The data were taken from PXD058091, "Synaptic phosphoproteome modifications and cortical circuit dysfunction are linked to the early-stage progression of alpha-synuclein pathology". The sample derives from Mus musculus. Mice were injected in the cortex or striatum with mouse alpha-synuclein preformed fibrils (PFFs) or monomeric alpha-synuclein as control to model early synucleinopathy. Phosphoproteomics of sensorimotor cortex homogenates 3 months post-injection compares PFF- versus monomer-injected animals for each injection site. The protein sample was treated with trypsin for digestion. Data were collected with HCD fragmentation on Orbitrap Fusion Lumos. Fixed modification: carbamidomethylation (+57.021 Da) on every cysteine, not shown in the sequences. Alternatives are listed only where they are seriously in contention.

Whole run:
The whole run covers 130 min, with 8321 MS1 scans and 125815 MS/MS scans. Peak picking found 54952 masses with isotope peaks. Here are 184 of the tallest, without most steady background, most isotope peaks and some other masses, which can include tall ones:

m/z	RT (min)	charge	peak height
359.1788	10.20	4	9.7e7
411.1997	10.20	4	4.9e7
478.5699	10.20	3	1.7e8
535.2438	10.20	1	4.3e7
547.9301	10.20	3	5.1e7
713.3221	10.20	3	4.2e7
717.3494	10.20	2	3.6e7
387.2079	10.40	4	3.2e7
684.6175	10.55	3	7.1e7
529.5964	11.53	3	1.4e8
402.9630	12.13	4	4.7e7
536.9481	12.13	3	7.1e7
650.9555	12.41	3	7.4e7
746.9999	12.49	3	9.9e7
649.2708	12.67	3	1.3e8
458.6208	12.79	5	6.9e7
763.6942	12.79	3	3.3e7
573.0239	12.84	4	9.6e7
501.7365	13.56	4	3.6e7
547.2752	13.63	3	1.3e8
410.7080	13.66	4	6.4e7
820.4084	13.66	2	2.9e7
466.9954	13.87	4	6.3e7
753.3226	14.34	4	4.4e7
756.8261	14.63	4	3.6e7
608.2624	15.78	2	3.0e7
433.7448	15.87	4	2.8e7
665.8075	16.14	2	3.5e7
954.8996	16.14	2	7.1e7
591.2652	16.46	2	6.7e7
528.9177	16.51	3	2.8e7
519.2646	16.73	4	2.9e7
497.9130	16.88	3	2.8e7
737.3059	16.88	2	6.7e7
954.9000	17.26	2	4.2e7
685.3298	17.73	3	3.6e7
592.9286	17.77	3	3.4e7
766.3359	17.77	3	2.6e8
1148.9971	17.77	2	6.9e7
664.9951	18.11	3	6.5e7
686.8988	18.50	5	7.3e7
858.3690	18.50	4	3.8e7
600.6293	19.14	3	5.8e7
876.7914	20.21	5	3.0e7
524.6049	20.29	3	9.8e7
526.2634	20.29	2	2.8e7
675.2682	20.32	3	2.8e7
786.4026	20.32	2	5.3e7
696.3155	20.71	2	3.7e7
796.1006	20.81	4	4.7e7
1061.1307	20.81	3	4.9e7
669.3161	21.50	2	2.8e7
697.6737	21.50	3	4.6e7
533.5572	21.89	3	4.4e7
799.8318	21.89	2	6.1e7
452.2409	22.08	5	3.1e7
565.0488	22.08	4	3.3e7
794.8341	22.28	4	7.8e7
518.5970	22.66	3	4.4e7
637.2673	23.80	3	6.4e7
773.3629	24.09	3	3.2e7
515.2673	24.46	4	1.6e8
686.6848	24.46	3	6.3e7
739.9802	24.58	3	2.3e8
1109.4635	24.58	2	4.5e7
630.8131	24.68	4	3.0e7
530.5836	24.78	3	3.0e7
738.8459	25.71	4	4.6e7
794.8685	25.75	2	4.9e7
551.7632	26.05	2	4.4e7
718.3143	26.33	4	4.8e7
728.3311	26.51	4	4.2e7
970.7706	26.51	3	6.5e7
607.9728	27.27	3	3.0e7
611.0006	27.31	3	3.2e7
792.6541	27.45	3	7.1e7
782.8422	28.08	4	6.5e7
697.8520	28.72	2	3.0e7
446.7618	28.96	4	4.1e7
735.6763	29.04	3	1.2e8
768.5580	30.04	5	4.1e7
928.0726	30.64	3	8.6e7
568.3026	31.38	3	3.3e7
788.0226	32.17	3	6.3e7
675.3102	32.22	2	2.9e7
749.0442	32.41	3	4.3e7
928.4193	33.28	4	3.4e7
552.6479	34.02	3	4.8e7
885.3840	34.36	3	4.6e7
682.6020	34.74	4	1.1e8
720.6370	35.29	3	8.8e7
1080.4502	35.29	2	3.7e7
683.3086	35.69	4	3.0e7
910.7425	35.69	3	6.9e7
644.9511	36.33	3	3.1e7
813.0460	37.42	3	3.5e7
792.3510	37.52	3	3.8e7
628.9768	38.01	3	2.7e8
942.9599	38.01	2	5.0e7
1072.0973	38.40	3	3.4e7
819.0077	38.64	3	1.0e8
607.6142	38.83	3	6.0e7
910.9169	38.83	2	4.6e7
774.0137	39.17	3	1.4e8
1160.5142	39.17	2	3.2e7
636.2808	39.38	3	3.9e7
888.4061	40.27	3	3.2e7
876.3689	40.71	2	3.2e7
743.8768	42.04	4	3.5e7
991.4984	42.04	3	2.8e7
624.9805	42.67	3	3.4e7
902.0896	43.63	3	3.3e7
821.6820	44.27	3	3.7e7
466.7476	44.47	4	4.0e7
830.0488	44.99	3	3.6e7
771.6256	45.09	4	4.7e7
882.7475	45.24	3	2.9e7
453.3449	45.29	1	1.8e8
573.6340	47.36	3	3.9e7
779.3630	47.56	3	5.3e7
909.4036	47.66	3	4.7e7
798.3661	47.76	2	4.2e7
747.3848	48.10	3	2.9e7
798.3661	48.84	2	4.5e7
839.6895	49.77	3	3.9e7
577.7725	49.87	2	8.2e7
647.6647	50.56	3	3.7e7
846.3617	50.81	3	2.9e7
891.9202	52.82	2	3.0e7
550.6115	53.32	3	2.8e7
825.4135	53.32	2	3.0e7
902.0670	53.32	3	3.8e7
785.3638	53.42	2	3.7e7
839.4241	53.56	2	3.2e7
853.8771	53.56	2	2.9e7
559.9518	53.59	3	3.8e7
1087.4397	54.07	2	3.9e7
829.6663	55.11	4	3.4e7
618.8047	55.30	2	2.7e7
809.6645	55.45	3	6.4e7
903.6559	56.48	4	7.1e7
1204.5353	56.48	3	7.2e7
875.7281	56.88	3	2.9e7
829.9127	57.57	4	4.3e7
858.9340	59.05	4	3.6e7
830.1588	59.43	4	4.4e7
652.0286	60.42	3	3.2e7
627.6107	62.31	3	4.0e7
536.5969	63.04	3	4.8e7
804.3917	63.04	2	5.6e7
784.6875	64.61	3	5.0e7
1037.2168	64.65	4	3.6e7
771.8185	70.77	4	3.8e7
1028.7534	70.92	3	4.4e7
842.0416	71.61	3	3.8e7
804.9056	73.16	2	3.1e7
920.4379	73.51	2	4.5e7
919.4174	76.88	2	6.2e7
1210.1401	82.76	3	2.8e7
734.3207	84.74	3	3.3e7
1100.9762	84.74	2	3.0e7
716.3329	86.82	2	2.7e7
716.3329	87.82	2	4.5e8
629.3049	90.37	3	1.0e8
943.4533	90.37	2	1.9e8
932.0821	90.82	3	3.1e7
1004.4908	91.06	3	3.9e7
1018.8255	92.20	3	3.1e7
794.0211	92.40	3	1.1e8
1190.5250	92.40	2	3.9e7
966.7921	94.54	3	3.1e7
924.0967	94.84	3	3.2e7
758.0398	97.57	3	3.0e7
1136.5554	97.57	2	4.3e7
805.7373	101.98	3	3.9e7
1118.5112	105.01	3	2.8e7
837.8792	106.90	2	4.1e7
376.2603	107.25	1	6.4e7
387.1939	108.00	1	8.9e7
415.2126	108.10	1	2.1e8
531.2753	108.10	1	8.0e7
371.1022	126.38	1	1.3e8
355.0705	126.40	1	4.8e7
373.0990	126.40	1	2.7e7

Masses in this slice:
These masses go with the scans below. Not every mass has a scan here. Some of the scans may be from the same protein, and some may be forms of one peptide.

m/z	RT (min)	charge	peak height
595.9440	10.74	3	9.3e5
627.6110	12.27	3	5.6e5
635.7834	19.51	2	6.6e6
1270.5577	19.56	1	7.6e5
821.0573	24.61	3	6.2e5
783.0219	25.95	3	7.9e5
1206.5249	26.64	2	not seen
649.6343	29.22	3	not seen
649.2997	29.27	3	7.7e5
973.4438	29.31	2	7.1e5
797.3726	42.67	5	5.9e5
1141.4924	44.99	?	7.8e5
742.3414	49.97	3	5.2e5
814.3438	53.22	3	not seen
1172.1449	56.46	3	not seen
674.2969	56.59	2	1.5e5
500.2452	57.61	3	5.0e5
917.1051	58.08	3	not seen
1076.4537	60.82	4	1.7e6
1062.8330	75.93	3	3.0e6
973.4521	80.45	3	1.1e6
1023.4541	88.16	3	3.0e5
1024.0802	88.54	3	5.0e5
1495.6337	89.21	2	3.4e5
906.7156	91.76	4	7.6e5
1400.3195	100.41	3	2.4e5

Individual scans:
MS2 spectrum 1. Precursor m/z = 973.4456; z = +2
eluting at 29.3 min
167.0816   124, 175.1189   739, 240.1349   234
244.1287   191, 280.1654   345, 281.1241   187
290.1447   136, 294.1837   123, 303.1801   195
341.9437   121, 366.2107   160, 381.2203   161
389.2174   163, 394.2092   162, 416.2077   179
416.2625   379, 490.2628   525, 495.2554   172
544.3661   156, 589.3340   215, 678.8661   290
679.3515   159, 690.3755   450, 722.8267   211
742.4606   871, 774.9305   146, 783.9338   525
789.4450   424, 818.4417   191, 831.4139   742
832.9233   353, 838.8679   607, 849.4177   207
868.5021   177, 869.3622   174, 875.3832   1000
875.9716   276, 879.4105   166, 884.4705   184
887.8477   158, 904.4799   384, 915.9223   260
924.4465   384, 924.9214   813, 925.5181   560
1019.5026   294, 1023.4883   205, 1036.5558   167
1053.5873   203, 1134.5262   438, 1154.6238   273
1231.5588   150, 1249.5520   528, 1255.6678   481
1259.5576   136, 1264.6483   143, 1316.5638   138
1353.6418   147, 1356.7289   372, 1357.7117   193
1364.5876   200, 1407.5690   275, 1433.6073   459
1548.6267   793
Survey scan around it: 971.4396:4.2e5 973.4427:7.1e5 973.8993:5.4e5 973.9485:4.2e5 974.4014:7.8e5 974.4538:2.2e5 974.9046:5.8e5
Best match: GGS[+79.9663]PLTTTQGGS[+79.9663]PTKLQR
Estimated confidence: confident, 99%
Source protein: Catenin delta-2 (Ctnnd2, O35927)
Identified fragments: y1 = 175.1189, y2 = 303.1801, y3 = 416.2625, y4 = 544.3661, y6 = 742.4606, y9 = 1023.4883, y12 = 1353.6418, y15²⁺ = 832.9233, y8-H3PO4 = 868.5021, y9-H3PO4 = 925.5181, y10-H3PO4 = 1053.5873, y10-NH3 = 1134.5262, y11-H3PO4 = 1154.6238, y12-H3PO4 = 1255.6678, y13-H3PO4 = 1356.7289, y13-H3PO4²⁺ = 678.8661, y15-H3PO4²⁺ = 783.9338, b4-H3PO4 = 281.1241, b5-H3PO4 = 394.2092, b6-H3PO4 = 495.2554, precursor-H3PO4²⁺ = 924.4465

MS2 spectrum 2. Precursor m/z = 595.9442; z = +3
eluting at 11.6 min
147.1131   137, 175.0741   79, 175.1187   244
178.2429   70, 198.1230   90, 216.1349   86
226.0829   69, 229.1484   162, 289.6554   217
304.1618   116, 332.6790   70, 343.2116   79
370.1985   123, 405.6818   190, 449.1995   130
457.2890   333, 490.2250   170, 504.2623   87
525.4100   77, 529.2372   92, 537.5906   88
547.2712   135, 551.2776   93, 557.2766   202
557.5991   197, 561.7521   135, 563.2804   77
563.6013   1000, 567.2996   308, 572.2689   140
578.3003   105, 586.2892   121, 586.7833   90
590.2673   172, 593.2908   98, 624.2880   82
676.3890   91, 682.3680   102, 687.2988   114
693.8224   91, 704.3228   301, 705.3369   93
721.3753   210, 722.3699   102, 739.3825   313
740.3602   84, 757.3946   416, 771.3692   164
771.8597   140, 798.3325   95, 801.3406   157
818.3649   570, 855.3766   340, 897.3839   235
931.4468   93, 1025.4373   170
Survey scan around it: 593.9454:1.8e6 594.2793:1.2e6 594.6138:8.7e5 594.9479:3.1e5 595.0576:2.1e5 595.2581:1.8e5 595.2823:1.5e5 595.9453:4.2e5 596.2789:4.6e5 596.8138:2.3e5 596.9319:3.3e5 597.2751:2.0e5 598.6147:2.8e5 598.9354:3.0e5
Best match: KSTGDSQNLGSSS[+79.9663]PGRK
Estimated confidence: probable, 85%
Source protein: Growth arrest-specific protein 7 (Gas7, F6QB26)
Identified fragments: y1 = 147.1131, y4 = 457.2890, y4²⁺ = 229.1484, y5 = 624.2880, y8 = 855.3766, b2 = 216.1349, b7 = 704.3228, b8 = 818.3649, b9 = 931.4468, y3-NH3 = 343.2116, y8-H3PO4 = 757.3946, b2-H2O = 198.1230, b7-NH3 = 687.2988, b8-NH3 = 801.3406, b16-H3PO4²⁺ = 771.3692, precursor-H3PO4³⁺ = 563.2804, precursor-NH3³⁺ = 590.2673

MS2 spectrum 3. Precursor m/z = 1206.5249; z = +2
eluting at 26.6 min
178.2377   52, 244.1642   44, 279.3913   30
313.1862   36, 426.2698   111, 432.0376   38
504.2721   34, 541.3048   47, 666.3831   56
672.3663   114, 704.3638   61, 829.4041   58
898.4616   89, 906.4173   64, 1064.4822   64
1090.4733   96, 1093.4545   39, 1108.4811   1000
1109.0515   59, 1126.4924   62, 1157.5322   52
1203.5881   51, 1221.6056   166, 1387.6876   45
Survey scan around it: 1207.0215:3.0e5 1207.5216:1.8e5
Best match: TSNSVEKT[+79.9663]PS[+79.9663]PPEPEPAGTAQK
Estimated confidence: unlikely, 20%
Also possible: T[+79.9663]SNSVEKTPS[+79.9663]PPEPEPAGTAQK [unlikely, 15%]; TS[+79.9663]NSVEKTPS[+79.9663]PPEPEPAGTAQK [unlikely, 15%]; TSNS[+79.9663]VEKTPS[+79.9663]PPEPEPAGTAQK [unlikely, 10%]
Positional isomers that this scan does not fully resolve.
Source protein: Breast carcinoma-amplified sequence 1 homolog (Bcas1, Q80YN3), if the peptide is right
Identified fragments, taking the likeliest candidate: y5 = 504.2721, y7 = 672.3663, y9 = 898.4616, y12 = 1221.6056, y12-H2O = 1203.5881, y14-H3PO4 = 1387.6876, b8-H3PO4 = 829.4041, b10-H3PO4 = 1093.4545, precursor-H3PO4²⁺ = 1157.5322

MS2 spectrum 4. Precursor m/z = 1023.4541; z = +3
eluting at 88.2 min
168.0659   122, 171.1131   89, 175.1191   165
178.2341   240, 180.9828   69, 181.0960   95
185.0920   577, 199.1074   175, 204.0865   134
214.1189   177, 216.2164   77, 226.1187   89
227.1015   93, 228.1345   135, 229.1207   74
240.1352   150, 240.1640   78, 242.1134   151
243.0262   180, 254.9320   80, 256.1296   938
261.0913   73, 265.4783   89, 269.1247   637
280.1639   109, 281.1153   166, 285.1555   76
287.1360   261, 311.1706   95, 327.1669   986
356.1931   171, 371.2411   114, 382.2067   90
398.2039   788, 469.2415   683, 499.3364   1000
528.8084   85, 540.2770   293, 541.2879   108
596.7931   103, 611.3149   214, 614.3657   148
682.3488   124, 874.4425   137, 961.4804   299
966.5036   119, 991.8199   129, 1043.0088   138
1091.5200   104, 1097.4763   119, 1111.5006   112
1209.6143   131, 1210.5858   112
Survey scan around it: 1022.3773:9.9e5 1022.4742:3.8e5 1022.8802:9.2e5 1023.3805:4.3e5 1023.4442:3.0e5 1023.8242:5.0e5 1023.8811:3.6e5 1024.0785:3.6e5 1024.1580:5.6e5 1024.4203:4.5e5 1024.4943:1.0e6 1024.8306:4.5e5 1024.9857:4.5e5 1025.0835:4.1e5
Best match: [+42.0106]-AAAAAAAAAAAAGDSDSW[+15.9949]DADTFSMEDPVRK
Estimated confidence: probable, 85%
Source protein: Eukaryotic translation initiation factor 3 subunit J-B (Eif3j2, Q66JS6)
Identified fragments: y4 = 499.3364, y5 = 614.3657, y7 = 874.4425, y8 = 961.4804, b2 = 185.0920, b3 = 256.1296, b4 = 327.1669, b5 = 398.2039, b6 = 469.2415, b7 = 540.2770, b8 = 611.3149, b9 = 682.3488, y9-NH3 = 1091.5200, y10-NH3²⁺ = 596.7931, a3 = 228.1345, int. AAA = 214.1189, int. ME = 261.0913, int. AAAA = 285.1555

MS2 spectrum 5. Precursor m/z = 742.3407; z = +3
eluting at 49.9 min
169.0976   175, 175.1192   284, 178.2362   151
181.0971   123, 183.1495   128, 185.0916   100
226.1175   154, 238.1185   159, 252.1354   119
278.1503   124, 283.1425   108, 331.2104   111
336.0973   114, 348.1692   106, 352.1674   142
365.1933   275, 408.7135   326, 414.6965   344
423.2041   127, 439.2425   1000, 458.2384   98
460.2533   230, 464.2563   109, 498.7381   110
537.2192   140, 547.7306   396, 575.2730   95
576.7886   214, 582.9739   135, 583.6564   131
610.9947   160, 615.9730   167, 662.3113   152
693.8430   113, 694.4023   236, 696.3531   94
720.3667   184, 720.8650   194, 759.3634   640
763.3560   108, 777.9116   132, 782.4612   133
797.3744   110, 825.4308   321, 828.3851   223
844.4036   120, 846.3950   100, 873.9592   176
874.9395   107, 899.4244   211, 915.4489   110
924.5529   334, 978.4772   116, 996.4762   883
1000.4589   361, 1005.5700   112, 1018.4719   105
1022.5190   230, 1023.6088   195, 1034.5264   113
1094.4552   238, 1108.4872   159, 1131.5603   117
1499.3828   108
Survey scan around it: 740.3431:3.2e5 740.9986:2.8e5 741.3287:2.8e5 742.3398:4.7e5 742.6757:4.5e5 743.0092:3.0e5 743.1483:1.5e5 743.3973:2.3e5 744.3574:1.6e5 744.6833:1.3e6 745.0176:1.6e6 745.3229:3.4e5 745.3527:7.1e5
Best match: RAQT[+79.9663]PPISSLPAS[+79.9663]PSDEVGR
Estimated confidence: confident, 99%
Source protein: HECT-type E3 ubiquitin transferase (Herc1, E9PZP8)
Identified fragments: y1 = 175.1192, y3 = 331.2104, y4 = 460.2533, y5 = 575.2730, y6 = 662.3113, y7 = 759.3634, y10 = 1094.4552, y10²⁺ = 547.7306, b4 = 537.2192, b7 = 844.4036, b9 = 1018.4719, b10 = 1131.5603, y8-H3PO4 = 828.3851, y8-H3PO4²⁺ = 414.6965, y9-H3PO4 = 899.4244, y10-H3PO4 = 996.4762, y10-H3PO4²⁺ = 498.7381, b4-H3PO4 = 439.2425, b9-H2O = 1000.4589, int. PA = 169.0976, int. PS = 185.0916, int. PAS[+79.9663] = 336.0973

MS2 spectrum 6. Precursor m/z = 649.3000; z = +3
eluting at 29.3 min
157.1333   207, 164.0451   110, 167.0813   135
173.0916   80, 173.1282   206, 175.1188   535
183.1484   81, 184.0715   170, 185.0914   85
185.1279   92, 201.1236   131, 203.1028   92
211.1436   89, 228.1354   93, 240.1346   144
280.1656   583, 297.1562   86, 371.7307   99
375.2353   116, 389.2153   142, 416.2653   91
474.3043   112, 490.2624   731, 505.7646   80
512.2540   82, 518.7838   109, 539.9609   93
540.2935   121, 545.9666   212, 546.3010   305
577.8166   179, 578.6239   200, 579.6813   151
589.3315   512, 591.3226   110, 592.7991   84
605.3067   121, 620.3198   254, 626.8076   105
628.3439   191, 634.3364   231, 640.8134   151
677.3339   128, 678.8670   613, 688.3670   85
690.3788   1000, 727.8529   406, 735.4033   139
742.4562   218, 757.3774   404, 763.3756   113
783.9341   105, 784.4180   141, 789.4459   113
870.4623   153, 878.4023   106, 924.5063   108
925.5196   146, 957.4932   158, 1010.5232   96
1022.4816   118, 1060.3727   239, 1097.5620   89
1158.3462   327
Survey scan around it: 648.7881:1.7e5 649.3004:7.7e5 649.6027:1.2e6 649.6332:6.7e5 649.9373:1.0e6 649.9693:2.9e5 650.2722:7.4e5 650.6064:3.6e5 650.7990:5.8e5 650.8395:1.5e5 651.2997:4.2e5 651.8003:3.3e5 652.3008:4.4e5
The same neutral mass as scan 1, in a different charge state and at about the same time. Shared peaks include that scan's y1, y3 and y6.
Best match: GGS[+79.9663]PLTTTQGGS[+79.9663]PTKLQR
Estimated confidence: confident, 98%
Source protein: Catenin delta-2 (Ctnnd2, O35927)
Identified fragments: y1 = 175.1188, y3 = 416.2653, y6 = 742.4562, y6²⁺ = 371.7307, y9²⁺ = 512.2540, y11²⁺ = 626.8076, y12²⁺ = 677.3339, y13²⁺ = 727.8529, y9-H3PO4 = 925.5196, y11-H3PO4²⁺ = 577.8166, y12-H3PO4²⁺ = 628.3439, y13-H3PO4²⁺ = 678.8670, y14-H3PO4²⁺ = 735.4033, y15-H3PO4²⁺ = 783.9341, b3-H3PO4 = 184.0715

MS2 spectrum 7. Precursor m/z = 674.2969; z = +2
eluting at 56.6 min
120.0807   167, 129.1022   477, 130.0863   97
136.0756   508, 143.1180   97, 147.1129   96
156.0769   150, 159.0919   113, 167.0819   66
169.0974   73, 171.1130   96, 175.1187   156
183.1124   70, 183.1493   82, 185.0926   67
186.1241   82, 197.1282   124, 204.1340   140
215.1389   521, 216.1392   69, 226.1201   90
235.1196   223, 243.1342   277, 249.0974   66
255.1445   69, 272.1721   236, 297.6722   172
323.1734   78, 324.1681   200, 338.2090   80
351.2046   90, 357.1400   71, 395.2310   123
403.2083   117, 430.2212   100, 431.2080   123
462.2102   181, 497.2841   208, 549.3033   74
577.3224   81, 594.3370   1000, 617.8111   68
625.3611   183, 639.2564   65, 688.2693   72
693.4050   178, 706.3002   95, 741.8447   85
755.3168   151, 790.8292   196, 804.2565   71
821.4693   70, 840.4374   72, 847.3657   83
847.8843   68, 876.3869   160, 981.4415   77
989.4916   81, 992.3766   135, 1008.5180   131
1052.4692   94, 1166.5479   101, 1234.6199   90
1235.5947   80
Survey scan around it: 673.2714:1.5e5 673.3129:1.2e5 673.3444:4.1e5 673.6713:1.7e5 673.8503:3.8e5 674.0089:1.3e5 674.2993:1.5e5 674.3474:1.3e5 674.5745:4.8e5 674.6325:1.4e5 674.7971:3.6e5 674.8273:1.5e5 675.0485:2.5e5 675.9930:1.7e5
Best match: none found

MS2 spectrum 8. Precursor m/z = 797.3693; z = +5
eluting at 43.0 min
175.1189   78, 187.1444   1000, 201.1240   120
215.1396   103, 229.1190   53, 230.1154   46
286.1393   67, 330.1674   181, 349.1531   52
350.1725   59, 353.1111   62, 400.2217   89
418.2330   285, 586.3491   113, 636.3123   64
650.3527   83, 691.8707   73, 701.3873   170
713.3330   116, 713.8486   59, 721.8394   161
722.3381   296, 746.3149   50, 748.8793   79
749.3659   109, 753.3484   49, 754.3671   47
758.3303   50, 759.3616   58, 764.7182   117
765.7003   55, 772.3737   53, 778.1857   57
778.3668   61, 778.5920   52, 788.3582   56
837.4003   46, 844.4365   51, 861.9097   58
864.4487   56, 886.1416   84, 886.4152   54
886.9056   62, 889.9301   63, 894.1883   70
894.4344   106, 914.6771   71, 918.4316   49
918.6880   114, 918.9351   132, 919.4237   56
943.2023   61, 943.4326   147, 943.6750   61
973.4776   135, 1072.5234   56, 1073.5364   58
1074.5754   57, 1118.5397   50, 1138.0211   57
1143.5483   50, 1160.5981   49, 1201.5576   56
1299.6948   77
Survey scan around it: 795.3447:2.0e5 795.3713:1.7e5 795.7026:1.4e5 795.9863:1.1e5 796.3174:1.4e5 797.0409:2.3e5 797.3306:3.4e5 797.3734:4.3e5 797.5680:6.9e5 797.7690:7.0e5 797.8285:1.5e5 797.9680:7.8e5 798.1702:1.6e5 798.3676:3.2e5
Best match: TIDLGAAAHYTGDKAS[+79.9663]PDQNASTHT[+79.9663]PQSSAKPSVPSSK
Estimated confidence: unlikely, 30%
Also possible: TIDLGAAAHYTGDKASPDQNAS[+79.9663]THT[+79.9663]PQSSAKPSVPSSK [unlikely, 10%]
Positional isomers that this scan does not fully resolve.
Source protein: Clathrin interactor 1 (Clint1, Q99KN9), if the peptide is right
Identified fragments, taking the likeliest candidate: y4 = 418.2330, y7 = 701.3873, y11 = 1074.5754, y13 = 1299.6948, y13²⁺ = 650.3527, b2 = 215.1396, b3 = 330.1674, y4-H2O = 400.2217, y14-H3PO4²⁺ = 691.8707, a2 = 187.1444, int. DLG = 286.1393

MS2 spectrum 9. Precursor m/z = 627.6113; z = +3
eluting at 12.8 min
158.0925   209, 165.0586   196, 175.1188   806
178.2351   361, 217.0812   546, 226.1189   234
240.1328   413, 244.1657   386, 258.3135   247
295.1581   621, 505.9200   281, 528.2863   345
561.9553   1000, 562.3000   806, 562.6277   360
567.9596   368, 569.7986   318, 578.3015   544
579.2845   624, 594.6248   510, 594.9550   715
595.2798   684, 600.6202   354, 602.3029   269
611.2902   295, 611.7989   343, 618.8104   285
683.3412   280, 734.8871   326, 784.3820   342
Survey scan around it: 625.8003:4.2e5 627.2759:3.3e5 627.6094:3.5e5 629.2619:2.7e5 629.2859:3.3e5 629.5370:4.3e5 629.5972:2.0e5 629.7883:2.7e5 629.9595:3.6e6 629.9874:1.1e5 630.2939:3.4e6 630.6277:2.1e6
Best match: unidentified

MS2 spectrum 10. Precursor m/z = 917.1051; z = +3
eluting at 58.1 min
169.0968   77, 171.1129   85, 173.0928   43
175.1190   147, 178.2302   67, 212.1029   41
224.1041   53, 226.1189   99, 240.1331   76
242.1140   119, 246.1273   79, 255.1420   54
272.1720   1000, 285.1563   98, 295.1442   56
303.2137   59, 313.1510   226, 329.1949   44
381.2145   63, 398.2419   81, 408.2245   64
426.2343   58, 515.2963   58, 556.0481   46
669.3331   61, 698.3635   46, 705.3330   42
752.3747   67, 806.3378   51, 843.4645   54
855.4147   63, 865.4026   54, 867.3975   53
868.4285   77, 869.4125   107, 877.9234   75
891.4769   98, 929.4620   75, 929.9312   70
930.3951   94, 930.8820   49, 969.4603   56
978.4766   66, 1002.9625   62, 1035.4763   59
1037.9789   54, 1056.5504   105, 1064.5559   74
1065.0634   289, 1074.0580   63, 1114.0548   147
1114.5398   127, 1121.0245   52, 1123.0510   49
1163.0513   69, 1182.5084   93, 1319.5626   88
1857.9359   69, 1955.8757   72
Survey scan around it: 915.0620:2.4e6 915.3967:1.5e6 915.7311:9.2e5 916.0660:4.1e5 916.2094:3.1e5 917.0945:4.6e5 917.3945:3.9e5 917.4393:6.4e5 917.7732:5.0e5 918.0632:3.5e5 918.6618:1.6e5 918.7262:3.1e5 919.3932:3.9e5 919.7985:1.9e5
Best match: SGPALPPEGTLARS[+79.9663]PS[+79.9663]IDSIQKDPR
Estimated confidence: likely, 70%
Also possible: SGPALPPEGT[+79.9663]LARS[+79.9663]PSIDSIQKDPR [unlikely, 10%]
Positional isomers that this scan does not fully resolve.
Source protein: Catenin delta-2 (Ctnnd2, O35927), if the peptide is right
Identified fragments, taking the likeliest candidate: y1 = 175.1190, y2 = 272.1720, y4 = 515.2963, y7 = 843.4645, b3 = 242.1140, b4 = 313.1510, b5 = 426.2343, y2-NH3 = 255.1420, b3-H2O = 224.1041, b4-H2O = 295.1442, b5-H2O = 408.2245, a4 = 285.1563, a5 = 398.2419, int. GPA = 226.1189

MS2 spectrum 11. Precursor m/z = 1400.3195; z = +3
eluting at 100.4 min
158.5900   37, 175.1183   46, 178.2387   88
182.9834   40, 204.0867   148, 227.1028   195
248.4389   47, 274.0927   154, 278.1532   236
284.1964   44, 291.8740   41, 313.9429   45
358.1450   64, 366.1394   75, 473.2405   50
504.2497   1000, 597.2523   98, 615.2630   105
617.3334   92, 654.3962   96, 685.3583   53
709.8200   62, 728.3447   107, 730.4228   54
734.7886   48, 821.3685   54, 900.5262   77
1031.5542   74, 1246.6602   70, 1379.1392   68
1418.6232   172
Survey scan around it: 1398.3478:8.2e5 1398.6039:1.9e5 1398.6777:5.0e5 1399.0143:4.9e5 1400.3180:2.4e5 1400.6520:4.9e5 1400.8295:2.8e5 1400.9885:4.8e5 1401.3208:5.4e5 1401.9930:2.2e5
Best match: DPSDTVLAS[+79.9663]PQEQGEGLSSTAGSSELSELSQMGLLIPEMK
Estimated confidence: unlikely, 30%
Also possible: DPSDTVLASPQEQGEGLSSTAGSSELS[+79.9663]ELSQMGLLIPEMK [unlikely, 10%]
Positional isomers that this scan does not fully resolve.
Source protein: Pleckstrin homology domain-containing family M member 2 (Plekhm2, Q80TQ5), if the peptide is right
Identified fragments, taking the likeliest candidate: y2 = 278.1532, y4 = 504.2497, y5 = 617.3334, y6 = 730.4228, y8 = 900.5262, y9 = 1031.5542, y11 = 1246.6602, b6 = 615.2630, b7 = 728.3447, b6-H2O = 597.2523, int. PE = 227.1028, int. VLA = 284.1964, int. PEM = 358.1450

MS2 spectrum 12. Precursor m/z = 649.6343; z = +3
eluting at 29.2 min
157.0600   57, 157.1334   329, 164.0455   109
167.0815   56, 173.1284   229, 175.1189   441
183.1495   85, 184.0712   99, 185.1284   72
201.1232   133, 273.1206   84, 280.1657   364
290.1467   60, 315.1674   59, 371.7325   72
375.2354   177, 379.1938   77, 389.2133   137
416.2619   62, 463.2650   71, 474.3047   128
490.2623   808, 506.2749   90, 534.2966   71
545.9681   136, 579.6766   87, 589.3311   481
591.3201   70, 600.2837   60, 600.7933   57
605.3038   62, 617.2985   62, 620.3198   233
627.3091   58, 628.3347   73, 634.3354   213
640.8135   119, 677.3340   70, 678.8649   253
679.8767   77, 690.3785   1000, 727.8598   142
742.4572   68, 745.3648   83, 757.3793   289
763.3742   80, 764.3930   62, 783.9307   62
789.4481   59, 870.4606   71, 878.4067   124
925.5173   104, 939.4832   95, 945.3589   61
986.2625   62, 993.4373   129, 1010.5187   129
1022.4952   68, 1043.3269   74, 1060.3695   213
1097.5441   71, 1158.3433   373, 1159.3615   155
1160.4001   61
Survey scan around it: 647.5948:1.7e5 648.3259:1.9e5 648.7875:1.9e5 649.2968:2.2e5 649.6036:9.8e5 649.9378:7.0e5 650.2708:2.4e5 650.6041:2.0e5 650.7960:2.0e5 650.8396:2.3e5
Best match: GGS[+79.9663]PLTTTQGGS[+79.9663]PTKLQR via the M+1 peak
Estimated confidence: probable, 85%
Source protein: Catenin delta-2 (Ctnnd2, O35927)
Identified fragments: y1 = 175.1189, y3 = 416.2619, y6 = 742.4572, y6²⁺ = 371.7325, y12²⁺ = 677.3340, y13²⁺ = 727.8598, y9-H3PO4 = 925.5173, y9-H3PO4²⁺ = 463.2650, y13-H3PO4²⁺ = 678.8649, y15-H3PO4²⁺ = 783.9307, b3-H3PO4 = 184.0712

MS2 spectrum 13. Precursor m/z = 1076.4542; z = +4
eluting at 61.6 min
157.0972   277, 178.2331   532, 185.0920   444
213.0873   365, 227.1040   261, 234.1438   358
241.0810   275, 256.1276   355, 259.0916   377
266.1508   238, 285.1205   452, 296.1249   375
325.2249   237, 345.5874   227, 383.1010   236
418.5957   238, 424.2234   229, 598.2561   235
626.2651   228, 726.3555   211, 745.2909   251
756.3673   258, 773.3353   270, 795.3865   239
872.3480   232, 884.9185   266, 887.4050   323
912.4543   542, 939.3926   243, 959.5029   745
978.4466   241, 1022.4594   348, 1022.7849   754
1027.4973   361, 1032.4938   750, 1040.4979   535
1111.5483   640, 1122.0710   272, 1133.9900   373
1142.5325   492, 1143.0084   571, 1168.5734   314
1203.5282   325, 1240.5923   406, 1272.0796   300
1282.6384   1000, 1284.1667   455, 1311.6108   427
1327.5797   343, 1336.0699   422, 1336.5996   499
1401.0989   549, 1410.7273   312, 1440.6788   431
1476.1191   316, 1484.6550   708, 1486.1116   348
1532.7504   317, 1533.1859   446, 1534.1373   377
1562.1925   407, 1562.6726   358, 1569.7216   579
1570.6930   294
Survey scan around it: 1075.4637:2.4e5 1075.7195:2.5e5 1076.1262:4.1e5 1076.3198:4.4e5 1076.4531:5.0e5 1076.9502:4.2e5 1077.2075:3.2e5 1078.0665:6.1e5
Best match: NS[+79.9663]TPSEPDSGQGPPAEEEEGEEEAAKEEAEAQGVRDHESL via the M+1 peak
Estimated confidence: possible, 45%
Also possible: NST[+79.9663]PSEPDSGQGPPAEEEEGEEEAAKEEAEAQGVRDHESL via the M+1 peak [possible, 40%]
Positional isomers that this scan does not fully resolve.
Source protein: Hepatoma-derived growth factor (Hdgf, P51859)
Identified fragments, taking the likeliest candidate: y6 = 756.3673, y8 = 912.4543, y9 = 1040.4979, y10 = 1111.5483, y11 = 1240.5923, y12 = 1311.6108, y13 = 1440.6788, y14 = 1569.7216, y16²⁺ = 884.9185, y21²⁺ = 1142.5325, y24²⁺ = 1336.0699, y27²⁺ = 1484.6550, y28²⁺ = 1533.1859, y28³⁺ = 1022.4594, b3 = 383.1010, y21-NH3²⁺ = 1133.9900, y24-NH3²⁺ = 1327.5797, y27-NH3²⁺ = 1476.1191, b3-H3PO4 = 285.1205, b6-H3PO4 = 598.2561, int. PPA = 266.1508, y28³⁺ iso1 = 1022.7849

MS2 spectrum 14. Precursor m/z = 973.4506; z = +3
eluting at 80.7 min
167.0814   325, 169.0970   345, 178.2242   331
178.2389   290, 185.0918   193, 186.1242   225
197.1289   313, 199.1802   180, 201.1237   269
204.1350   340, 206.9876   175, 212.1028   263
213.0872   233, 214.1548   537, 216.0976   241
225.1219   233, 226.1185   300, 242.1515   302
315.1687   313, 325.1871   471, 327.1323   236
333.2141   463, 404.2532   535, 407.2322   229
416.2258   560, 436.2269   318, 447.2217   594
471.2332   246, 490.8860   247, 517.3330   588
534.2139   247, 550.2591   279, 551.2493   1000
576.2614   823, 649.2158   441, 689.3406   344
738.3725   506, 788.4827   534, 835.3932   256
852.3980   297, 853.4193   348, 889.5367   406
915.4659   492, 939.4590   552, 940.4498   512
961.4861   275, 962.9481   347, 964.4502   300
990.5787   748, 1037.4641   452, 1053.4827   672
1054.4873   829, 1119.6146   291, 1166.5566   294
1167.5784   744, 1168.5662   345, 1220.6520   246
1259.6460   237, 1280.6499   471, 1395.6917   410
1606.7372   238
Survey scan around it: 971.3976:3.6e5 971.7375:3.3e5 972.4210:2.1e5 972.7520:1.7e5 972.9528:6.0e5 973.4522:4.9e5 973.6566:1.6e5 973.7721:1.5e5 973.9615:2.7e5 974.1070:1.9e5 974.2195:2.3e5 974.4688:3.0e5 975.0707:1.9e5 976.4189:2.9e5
Best match: NSSLS[+79.9663]PGLNTSNGDGSETETTSAILASVK via the M+1 peak
Estimated confidence: likely, 70%
Also possible: NSS[+79.9663]LSPGLNTSNGDGSETETTSAILASVK via the M+1 peak [unlikely, 10%]; NS[+79.9663]SLSPGLNTSNGDGSETETTSAILASVK via the M+1 peak [unlikely, 5%]
Positional isomers that this scan does not fully resolve.
Source protein: Catenin delta-2 (Ctnnd2, O35927)
Identified fragments, taking the likeliest candidate: y3 = 333.2141, y4 = 404.2532, y5 = 517.3330, y8 = 788.4827, y9 = 889.5367, y10 = 990.5787, y11 = 1119.6146, y12 = 1220.6520, y24-NH3²⁺ = 1166.5566, b6-NH3 = 649.2158, b8-H3PO4 = 738.3725, precursor-H3PO4³⁺ = 940.4498

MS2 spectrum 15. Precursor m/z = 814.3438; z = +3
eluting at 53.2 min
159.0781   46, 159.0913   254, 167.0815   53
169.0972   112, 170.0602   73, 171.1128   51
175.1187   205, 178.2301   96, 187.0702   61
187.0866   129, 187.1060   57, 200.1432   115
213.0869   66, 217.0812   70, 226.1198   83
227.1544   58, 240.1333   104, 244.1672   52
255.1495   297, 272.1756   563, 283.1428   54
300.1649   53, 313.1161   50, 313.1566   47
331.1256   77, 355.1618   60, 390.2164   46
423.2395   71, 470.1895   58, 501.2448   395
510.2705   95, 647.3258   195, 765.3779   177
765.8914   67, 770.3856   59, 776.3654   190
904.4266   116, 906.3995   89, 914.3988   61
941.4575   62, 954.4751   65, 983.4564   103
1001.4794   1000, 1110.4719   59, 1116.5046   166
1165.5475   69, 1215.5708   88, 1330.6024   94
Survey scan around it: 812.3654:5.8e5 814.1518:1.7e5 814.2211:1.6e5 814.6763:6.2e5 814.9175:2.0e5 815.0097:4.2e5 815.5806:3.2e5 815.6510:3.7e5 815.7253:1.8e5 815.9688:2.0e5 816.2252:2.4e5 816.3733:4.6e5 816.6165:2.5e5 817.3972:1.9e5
Best match: WITDNQDS[+79.9663]ADVDPQEHSFTR
Estimated confidence: probable, 85%
Also possible: WIT[+79.9663]DNQDSADVDPQEHSFTR [unlikely, 10%]
Positional isomers that this scan does not fully resolve.
Source protein: HECT-type E3 ubiquitin transferase (Herc1, E9PZP8)
Identified fragments, taking the likeliest candidate: y1 = 175.1187, y3 = 423.2395, y4 = 510.2705, y5 = 647.3258, y6 = 776.3654, y7 = 904.4266, y8 = 1001.4794, y8²⁺ = 501.2448, y9 = 1116.5046, y10 = 1215.5708, y11 = 1330.6024, y8-H2O = 983.4564, y16-H3PO4²⁺ = 914.3988, a2 = 272.1756, int. AD-CO = 159.0781, int. AD = 187.0702, int. DP = 213.0869, int. TD = 217.0812, int. PQ = 226.1198, int. TDN-H2O = 313.1161, int. TDN = 331.1256, int. PQE = 355.1618, int. DPQE = 470.1895, immonium W = 159.0913

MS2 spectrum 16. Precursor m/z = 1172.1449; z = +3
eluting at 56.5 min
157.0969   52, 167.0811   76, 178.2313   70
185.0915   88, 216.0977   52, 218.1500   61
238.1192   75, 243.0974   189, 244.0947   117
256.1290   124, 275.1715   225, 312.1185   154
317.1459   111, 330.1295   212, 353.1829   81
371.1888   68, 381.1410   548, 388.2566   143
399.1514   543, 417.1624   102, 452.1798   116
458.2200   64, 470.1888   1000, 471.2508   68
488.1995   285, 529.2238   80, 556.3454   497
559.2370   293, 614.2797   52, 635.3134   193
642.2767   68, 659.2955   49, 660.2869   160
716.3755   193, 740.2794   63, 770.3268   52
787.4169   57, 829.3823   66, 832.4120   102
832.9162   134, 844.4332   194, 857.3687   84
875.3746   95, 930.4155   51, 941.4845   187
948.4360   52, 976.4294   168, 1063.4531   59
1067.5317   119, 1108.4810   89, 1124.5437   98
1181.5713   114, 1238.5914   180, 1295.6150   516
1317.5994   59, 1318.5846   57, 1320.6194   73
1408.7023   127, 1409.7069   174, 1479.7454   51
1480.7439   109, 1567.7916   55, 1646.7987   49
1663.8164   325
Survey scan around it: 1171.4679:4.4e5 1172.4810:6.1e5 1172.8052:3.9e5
Best match: DQPSPCLSSAEDSGVEEGQGS[+79.9663]PSEMTHPSEFR
Estimated confidence: unlikely, 25%
Also possible: DQPS[+79.9663]PCLSSAEDSGVEEGQGSPSEMTHPSEFR [unlikely, 20%]
Positional isomers that this scan does not fully resolve.
Source protein: Pleckstrin homology domain-containing family M member 2 (Plekhm2, Q80TQ5), if the peptide is right
Identified fragments, taking the likeliest candidate: y5 = 635.3134, y11 = 1317.5994, y11²⁺ = 659.2955, b2 = 244.0947, a2 = 216.0977

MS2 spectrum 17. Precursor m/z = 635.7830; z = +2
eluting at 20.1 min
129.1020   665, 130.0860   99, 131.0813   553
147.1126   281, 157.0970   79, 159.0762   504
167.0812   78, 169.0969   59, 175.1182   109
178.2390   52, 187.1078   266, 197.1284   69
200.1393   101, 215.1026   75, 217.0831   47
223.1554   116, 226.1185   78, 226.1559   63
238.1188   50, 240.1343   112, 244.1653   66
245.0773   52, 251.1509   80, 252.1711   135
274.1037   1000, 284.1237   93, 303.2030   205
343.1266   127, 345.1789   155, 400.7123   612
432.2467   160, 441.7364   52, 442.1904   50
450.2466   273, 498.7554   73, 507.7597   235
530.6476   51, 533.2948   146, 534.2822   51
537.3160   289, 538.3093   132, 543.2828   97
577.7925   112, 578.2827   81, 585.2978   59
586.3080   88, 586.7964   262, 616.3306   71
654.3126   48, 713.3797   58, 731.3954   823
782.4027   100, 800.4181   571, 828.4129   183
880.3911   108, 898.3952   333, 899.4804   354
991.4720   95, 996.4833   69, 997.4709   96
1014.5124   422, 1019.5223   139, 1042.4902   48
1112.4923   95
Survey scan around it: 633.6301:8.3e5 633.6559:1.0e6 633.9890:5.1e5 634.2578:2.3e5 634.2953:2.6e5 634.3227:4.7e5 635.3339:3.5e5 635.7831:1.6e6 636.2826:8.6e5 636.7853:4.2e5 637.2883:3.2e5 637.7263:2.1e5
Best match: SADVS[+79.9663]PTTEGVK
Estimated confidence: confident, 99%
Source protein: Tripartite motif-containing protein 2 (Trim2, Q9ESN6)
Identified fragments: y1 = 147.1126, y3 = 303.2030, y4 = 432.2467, y5 = 533.2948, y7 = 731.3954, y8 = 898.3952, y9 = 997.4709, y10 = 1112.4923, b2 = 159.0762, b3 = 274.1037, y1-H2O = 129.1020, y1-NH3 = 130.0860, y6-H2O = 616.3306, y7-H2O = 713.3797, y8-H3PO4 = 800.4181, y8-H2O = 880.3911, y8-H3PO4²⁺ = 400.7123, y9-H3PO4 = 899.4804, y9-H3PO4²⁺ = 450.2466, y10-H3PO4 = 1014.5124, y10-H3PO4²⁺ = 507.7597, y11-H3PO4²⁺ = 543.2828, b5-H3PO4 = 442.1904, a2 = 131.0813, precursor-H3PO4²⁺ = 586.7964, int. GV = 157.0970, int. DV-CO = 187.1078, int. DV = 215.1026

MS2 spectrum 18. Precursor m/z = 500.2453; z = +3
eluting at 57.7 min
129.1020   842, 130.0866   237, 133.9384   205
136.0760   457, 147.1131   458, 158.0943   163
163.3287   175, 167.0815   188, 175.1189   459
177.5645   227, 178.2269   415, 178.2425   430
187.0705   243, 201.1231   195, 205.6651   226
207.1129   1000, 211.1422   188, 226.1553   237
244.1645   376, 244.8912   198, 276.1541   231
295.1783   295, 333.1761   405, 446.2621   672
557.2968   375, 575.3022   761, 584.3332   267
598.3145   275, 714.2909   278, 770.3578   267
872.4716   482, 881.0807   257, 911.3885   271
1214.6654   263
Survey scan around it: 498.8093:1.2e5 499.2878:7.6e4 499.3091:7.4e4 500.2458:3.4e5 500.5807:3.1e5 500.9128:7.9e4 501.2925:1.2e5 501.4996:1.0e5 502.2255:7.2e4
Best match: SFS[+79.9663]PKSPLELGEK
Estimated confidence: likely, 75%
Also possible: S[+79.9663]FSPKSPLELGEK [unlikely, 25%]
Positional isomers that this scan does not fully resolve.
Source protein: NGFI-A-binding protein 2 (Nab2, Q61127)
Identified fragments, taking the likeliest candidate: y1 = 147.1131, y2 = 276.1541, y3 = 333.1761, y4 = 446.2621, y5 = 575.3022, y8 = 872.4716, b6 = 714.2909, y1-H2O = 129.1020, y1-NH3 = 130.0866, y5-H2O = 557.2968, a2 = 207.1129, int. GE = 187.0705, int. PL = 211.1422, int. PK = 226.1553

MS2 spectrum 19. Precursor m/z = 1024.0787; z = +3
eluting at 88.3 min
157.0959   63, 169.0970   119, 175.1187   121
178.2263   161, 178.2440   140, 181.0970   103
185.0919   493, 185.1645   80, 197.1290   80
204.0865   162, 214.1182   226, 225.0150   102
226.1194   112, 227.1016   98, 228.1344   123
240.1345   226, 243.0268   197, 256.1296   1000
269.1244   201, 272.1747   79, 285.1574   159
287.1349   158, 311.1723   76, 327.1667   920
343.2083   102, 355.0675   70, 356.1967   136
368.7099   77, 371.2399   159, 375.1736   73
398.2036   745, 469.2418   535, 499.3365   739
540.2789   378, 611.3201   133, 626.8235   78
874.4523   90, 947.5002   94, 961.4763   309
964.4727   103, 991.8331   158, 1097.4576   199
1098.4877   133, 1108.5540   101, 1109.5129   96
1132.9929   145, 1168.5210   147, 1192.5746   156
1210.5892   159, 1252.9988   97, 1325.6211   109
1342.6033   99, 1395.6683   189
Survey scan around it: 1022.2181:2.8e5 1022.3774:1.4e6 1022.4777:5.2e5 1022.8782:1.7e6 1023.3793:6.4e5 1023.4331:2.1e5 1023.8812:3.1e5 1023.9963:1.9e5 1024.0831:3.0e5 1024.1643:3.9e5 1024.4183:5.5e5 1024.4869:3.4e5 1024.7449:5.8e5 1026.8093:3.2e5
Against scan 4, the neutral mass is about 1.87 Da heavier. Recurring here: scan 4's b4, b5, b6, b7, b8, y4, y7 and y8.
Best match: [+42.0106]-AAAAAAAAAAGDS[+79.9663]DS[+79.9663]WDADTFSMEDPVRK
Estimated confidence: probable, 85%
Source protein: Eukaryotic translation initiation factor 3 subunit J-B (Eif3j2, Q66JS6) (or a close relative)
Identified fragments: y4 = 499.3365, y7 = 874.4523, y8 = 961.4763, y9 = 1108.5540, y12 = 1395.6683, b2 = 185.0919, b3 = 256.1296, b4 = 327.1667, b5 = 398.2036, b6 = 469.2418, b7 = 540.2789, b8 = 611.3201, y10-NH3 = 1192.5746, a2 = 157.0959, a3 = 228.1344, int. PV = 197.1290, int. AAA = 214.1182, int. AAAA = 285.1574

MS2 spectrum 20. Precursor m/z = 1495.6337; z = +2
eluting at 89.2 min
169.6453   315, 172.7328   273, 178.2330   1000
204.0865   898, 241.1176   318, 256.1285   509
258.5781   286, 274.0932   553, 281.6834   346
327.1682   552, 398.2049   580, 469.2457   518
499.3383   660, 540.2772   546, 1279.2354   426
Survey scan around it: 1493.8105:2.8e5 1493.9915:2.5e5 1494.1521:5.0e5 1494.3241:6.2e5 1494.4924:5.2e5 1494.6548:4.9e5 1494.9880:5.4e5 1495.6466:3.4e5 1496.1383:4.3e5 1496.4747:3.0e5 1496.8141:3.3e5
Best match: [+42.0106]-AAAAAAAAAAGDSDSWDADT[+79.9663]FSMEDPVRK
Estimated confidence: unlikely, 20%
Also possible: [+42.0106]-AAAAAAAAAAGDSDSWDADTFS[+79.9663]MEDPVRK [unlikely, 20%]; [+42.0106]-AAAAAAAAAAGDS[+79.9663]DSWDADTFSMEDPVRK [unlikely, 10%]; [+42.0106]-AAAAAAAAAAGDSDS[+79.9663]WDADTFSMEDPVRK [unlikely, 10%]
Positional isomers that this scan does not fully resolve.
Source protein: Eukaryotic translation initiation factor 3 subunit J-B (Eif3j2, Q66JS6) (or a close relative), if the peptide is right
Identified fragments, taking the likeliest candidate: y4 = 499.3383, b3 = 256.1285, b4 = 327.1682, b5 = 398.2049, b6 = 469.2457, b7 = 540.2772

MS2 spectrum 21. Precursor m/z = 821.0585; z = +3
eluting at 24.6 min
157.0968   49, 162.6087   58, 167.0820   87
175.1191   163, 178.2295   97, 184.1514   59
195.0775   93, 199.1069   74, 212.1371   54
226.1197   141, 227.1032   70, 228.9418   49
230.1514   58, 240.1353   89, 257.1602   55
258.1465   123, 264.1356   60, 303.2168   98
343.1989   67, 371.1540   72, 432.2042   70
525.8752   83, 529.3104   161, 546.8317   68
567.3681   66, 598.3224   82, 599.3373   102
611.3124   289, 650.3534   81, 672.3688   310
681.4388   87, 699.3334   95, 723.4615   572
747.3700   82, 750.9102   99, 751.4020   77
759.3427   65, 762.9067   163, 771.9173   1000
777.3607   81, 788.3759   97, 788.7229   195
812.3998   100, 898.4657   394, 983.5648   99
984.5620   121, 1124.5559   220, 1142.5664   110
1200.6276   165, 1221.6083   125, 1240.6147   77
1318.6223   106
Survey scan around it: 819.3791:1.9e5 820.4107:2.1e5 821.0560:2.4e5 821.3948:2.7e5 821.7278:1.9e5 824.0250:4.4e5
Best match: KTS[+79.9663]N[+0.9840]SVEKTPSPPEPEPAGTAQK
Estimated confidence: unlikely, 20%
Also possible: KTSNSVEKT[+79.9663]PSPPEPEPAGTAQK via the M+1 peak [unlikely, 15%]; KTSNSVEKTPS[+79.9663]PPEPEPAGTAQK via the M+1 peak [unlikely, 15%]
Source protein: a variant or close relative of Breast carcinoma-amplified sequence 1 homolog (Bcas1, Q80YN3), if the peptide is right
Identified fragments, taking the likeliest candidate: y7 = 672.3688, y9 = 898.4657, y11 = 1124.5559, y12 = 1221.6083, y12²⁺ = 611.3124, b2 = 230.1514, y2-H2O = 257.1602, y2-NH3 = 258.1465, b2-H2O = 212.1371, b11-H3PO4 = 1142.5664, int. PAG = 226.1197

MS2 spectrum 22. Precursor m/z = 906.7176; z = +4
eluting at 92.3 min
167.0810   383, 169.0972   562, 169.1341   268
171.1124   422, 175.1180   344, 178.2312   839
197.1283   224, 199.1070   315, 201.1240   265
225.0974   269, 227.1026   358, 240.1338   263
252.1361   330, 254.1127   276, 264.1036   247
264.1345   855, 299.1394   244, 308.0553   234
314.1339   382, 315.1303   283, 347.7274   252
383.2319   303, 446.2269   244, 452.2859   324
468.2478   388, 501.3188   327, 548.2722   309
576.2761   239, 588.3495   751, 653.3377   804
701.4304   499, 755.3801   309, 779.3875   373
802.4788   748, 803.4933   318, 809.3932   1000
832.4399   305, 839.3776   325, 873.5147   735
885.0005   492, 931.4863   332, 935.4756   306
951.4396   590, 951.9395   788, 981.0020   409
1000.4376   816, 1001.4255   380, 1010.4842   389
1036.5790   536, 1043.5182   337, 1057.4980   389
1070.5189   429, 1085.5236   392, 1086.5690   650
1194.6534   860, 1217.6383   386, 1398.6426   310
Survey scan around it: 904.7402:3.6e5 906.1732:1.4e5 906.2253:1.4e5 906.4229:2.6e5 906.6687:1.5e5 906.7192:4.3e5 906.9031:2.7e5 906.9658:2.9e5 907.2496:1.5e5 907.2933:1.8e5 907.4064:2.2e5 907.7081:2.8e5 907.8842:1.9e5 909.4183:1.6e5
Best match: VTS[+79.9663]PPTVQSTISSSPIHQLSSTIGTYATLSPTKR via the M+1 peak
Estimated confidence: unlikely, 25%
Also possible: VTSPPTVQSTISSS[+79.9663]PIHQLSSTIGTYATLSPTKR via the M+1 peak [unlikely, 25%]; VTSPPTVQS[+79.9663]TISSSPIHQLSSTIGTYATLSPTKR via the M+1 peak [unlikely, 10%]; VTSPPTVQSTISS[+79.9663]SPIHQLSSTIGTYATLSPTKR via the M+1 peak [unlikely, 5%]
Positional isomers that this scan does not fully resolve.
Source protein: Catenin delta-2 (Ctnnd2, O35927), if the peptide is right
Identified fragments, taking the likeliest candidate: y1 = 175.1180, y4 = 501.3188, y5 = 588.3495, y6 = 701.4304, y7 = 802.4788, y8 = 873.5147, y9 = 1036.5790, y11 = 1194.6534, b2 = 201.1240

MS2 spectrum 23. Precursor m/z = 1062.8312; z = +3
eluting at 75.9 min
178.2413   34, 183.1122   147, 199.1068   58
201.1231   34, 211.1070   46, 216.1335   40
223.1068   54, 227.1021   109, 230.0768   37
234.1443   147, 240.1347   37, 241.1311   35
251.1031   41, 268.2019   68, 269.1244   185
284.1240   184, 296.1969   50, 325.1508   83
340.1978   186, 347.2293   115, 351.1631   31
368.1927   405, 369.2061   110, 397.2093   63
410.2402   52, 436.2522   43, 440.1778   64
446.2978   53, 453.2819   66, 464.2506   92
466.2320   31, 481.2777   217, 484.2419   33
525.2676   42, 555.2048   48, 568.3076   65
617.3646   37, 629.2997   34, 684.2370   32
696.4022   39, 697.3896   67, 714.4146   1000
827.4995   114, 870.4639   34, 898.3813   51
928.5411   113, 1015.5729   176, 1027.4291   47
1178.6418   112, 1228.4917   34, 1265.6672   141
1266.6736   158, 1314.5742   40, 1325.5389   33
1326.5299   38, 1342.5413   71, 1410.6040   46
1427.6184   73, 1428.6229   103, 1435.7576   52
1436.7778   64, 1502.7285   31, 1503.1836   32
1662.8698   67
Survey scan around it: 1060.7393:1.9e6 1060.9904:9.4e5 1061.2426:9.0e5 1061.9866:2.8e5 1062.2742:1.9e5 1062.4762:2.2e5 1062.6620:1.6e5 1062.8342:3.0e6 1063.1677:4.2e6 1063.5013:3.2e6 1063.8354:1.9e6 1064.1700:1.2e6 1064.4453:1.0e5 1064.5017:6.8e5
Best match: IS[+79.9663]LNDDEEEKGTNPEGLSYSTLPGNVISK
Estimated confidence: probable, 95%
Source protein: Adhesion G protein-coupled receptor B3 (Adgrb3, Q80ZF8)
Identified fragments: y2 = 234.1443, y3 = 347.2293, y4 = 446.2978, y6 = 617.3646, y7 = 714.4146, y8 = 827.4995, y9 = 928.5411, y10 = 1015.5729, y11 = 1178.6418, y12 = 1265.6672, y14 = 1435.7576, y2-H2O = 216.1335, y7-H2O = 696.4022, y7-NH3 = 697.3896, b2-H3PO4 = 183.1122, b3-H3PO4 = 296.1969, b4-H3PO4 = 410.2402, b5-H3PO4 = 525.2676, b8-H3PO4 = 898.3813, b9-H3PO4 = 1027.4291, b13-H3PO4 = 1427.6184, int. PE-CO = 199.1068, int. LS = 201.1231, int. SY-CO = 223.1068, int. PE = 227.1021, int. ND = 230.0768, int. SY = 251.1031, int. PGN = 269.1244, int. PEG = 284.1240, int. PGNV = 368.1927, int. PEGL = 397.2093, int. PGNVI = 481.2777, int. PEGLS = 484.2419, int. PGNVIS = 568.3076, y12 iso1 = 1266.6736, b13-H3PO4 iso1 = 1428.6229

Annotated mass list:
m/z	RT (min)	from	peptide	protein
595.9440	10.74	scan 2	KSTGDSQNLGSSS[+79.9663]PGRK	Gas7
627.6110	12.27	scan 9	unknown	-
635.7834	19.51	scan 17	SADVS[+79.9663]PTTEGVK	Trim2
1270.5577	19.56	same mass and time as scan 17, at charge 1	SADVS[+79.9663]PTTEGVK	Trim2
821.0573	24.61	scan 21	KTS[+79.9663]N[+0.9840]SVEKTPSPPEPEPAGTAQK (only a guess)	a variant or close relative of Bcas1, if the peptide is right
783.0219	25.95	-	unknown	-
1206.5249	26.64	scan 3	TSNSVEKT[+79.9663]PS[+79.9663]PPEPEPAGTAQK (only a guess)	Bcas1, if the peptide is right
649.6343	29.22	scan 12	GGS[+79.9663]PLTTTQGGS[+79.9663]PTKLQR via the M+1 peak	Ctnnd2
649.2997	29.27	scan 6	GGS[+79.9663]PLTTTQGGS[+79.9663]PTKLQR	Ctnnd2
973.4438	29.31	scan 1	GGS[+79.9663]PLTTTQGGS[+79.9663]PTKLQR	Ctnnd2
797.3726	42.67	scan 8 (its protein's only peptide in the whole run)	TIDLGAAAHYTGDKAS[+79.9663]PDQNASTHT[+79.9663]PQSSAKPSVPSSK (only a guess)	Clint1, if the peptide is right (rests on one peptide)
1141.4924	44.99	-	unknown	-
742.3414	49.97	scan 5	RAQT[+79.9663]PPISSLPAS[+79.9663]PSDEVGR	Herc1
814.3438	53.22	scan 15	WITDNQDS[+79.9663]ADVDPQEHSFTR (site uncertain)	Herc1
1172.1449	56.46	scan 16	DQPSPCLSSAEDSGVEEGQGS[+79.9663]PSEMTHPSEFR (only a guess)	Plekhm2, if the peptide is right
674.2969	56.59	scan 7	unknown	-
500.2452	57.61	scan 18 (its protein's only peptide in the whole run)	SFS[+79.9663]PKSPLELGEK (site uncertain)	Nab2 (rests on one peptide)
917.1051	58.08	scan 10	SGPALPPEGTLARS[+79.9663]PS[+79.9663]IDSIQKDPR (uncertain)	Ctnnd2, if the peptide is right
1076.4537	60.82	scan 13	NS[+79.9663]TPSEPDSGQGPPAEEEEGEEEAAKEEAEAQGVRDHESL via the M+1 peak (site uncertain)	Hdgf
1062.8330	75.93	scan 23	IS[+79.9663]LNDDEEEKGTNPEGLSYSTLPGNVISK	Adgrb3
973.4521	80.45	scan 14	NSSLS[+79.9663]PGLNTSNGDGSETETTSAILASVK via the M+1 peak (site uncertain)	Ctnnd2
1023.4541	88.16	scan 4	[+42.0106]-AAAAAAAAAAAAGDSDSW[+15.9949]DADTFSMEDPVRK	Eif3j2
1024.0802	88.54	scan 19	[+42.0106]-AAAAAAAAAAGDS[+79.9663]DS[+79.9663]WDADTFSMEDPVRK	Eif3j2 (or a close relative)
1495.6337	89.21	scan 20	[+42.0106]-AAAAAAAAAAGDSDSWDADT[+79.9663]FSMEDPVRK (only a guess)	Eif3j2 (or a close relative), if the peptide is right
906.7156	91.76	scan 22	VTS[+79.9663]PPTVQSTISSSPIHQLSSTIGTYATLSPTKR via the M+1 peak (only a guess)	Ctnnd2, if the peptide is right
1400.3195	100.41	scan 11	DPSDTVLAS[+79.9663]PQEQGEGLSSTAGSSELSELSQMGLLIPEMK (only a guess)	Plekhm2, if the peptide is right

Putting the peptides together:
- Scans 1, 6, 12 and 14: 2 peptides of Catenin delta-2 (Ctnnd2, O35927). These scans cover residues 28-56 and 262-279 of its 1247 residues. Scans 10 and 22 may belong here too.
- Scans 4 and 19: 2 peptides of Eukaryotic translation initiation factor 3 subunit J-B (Eif3j2, Q66JS6). These scans cover residues 2-32 of its 263 residues. 1 of the peptides could also come from a close relative. Scan 20 may belong here too.
- Scans 5 and 15: 2 peptides of HECT-type E3 ubiquitin transferase (Herc1, E9PZP8). These scans cover residues 1326-1345 and 2696-2715 of its 4859 residues.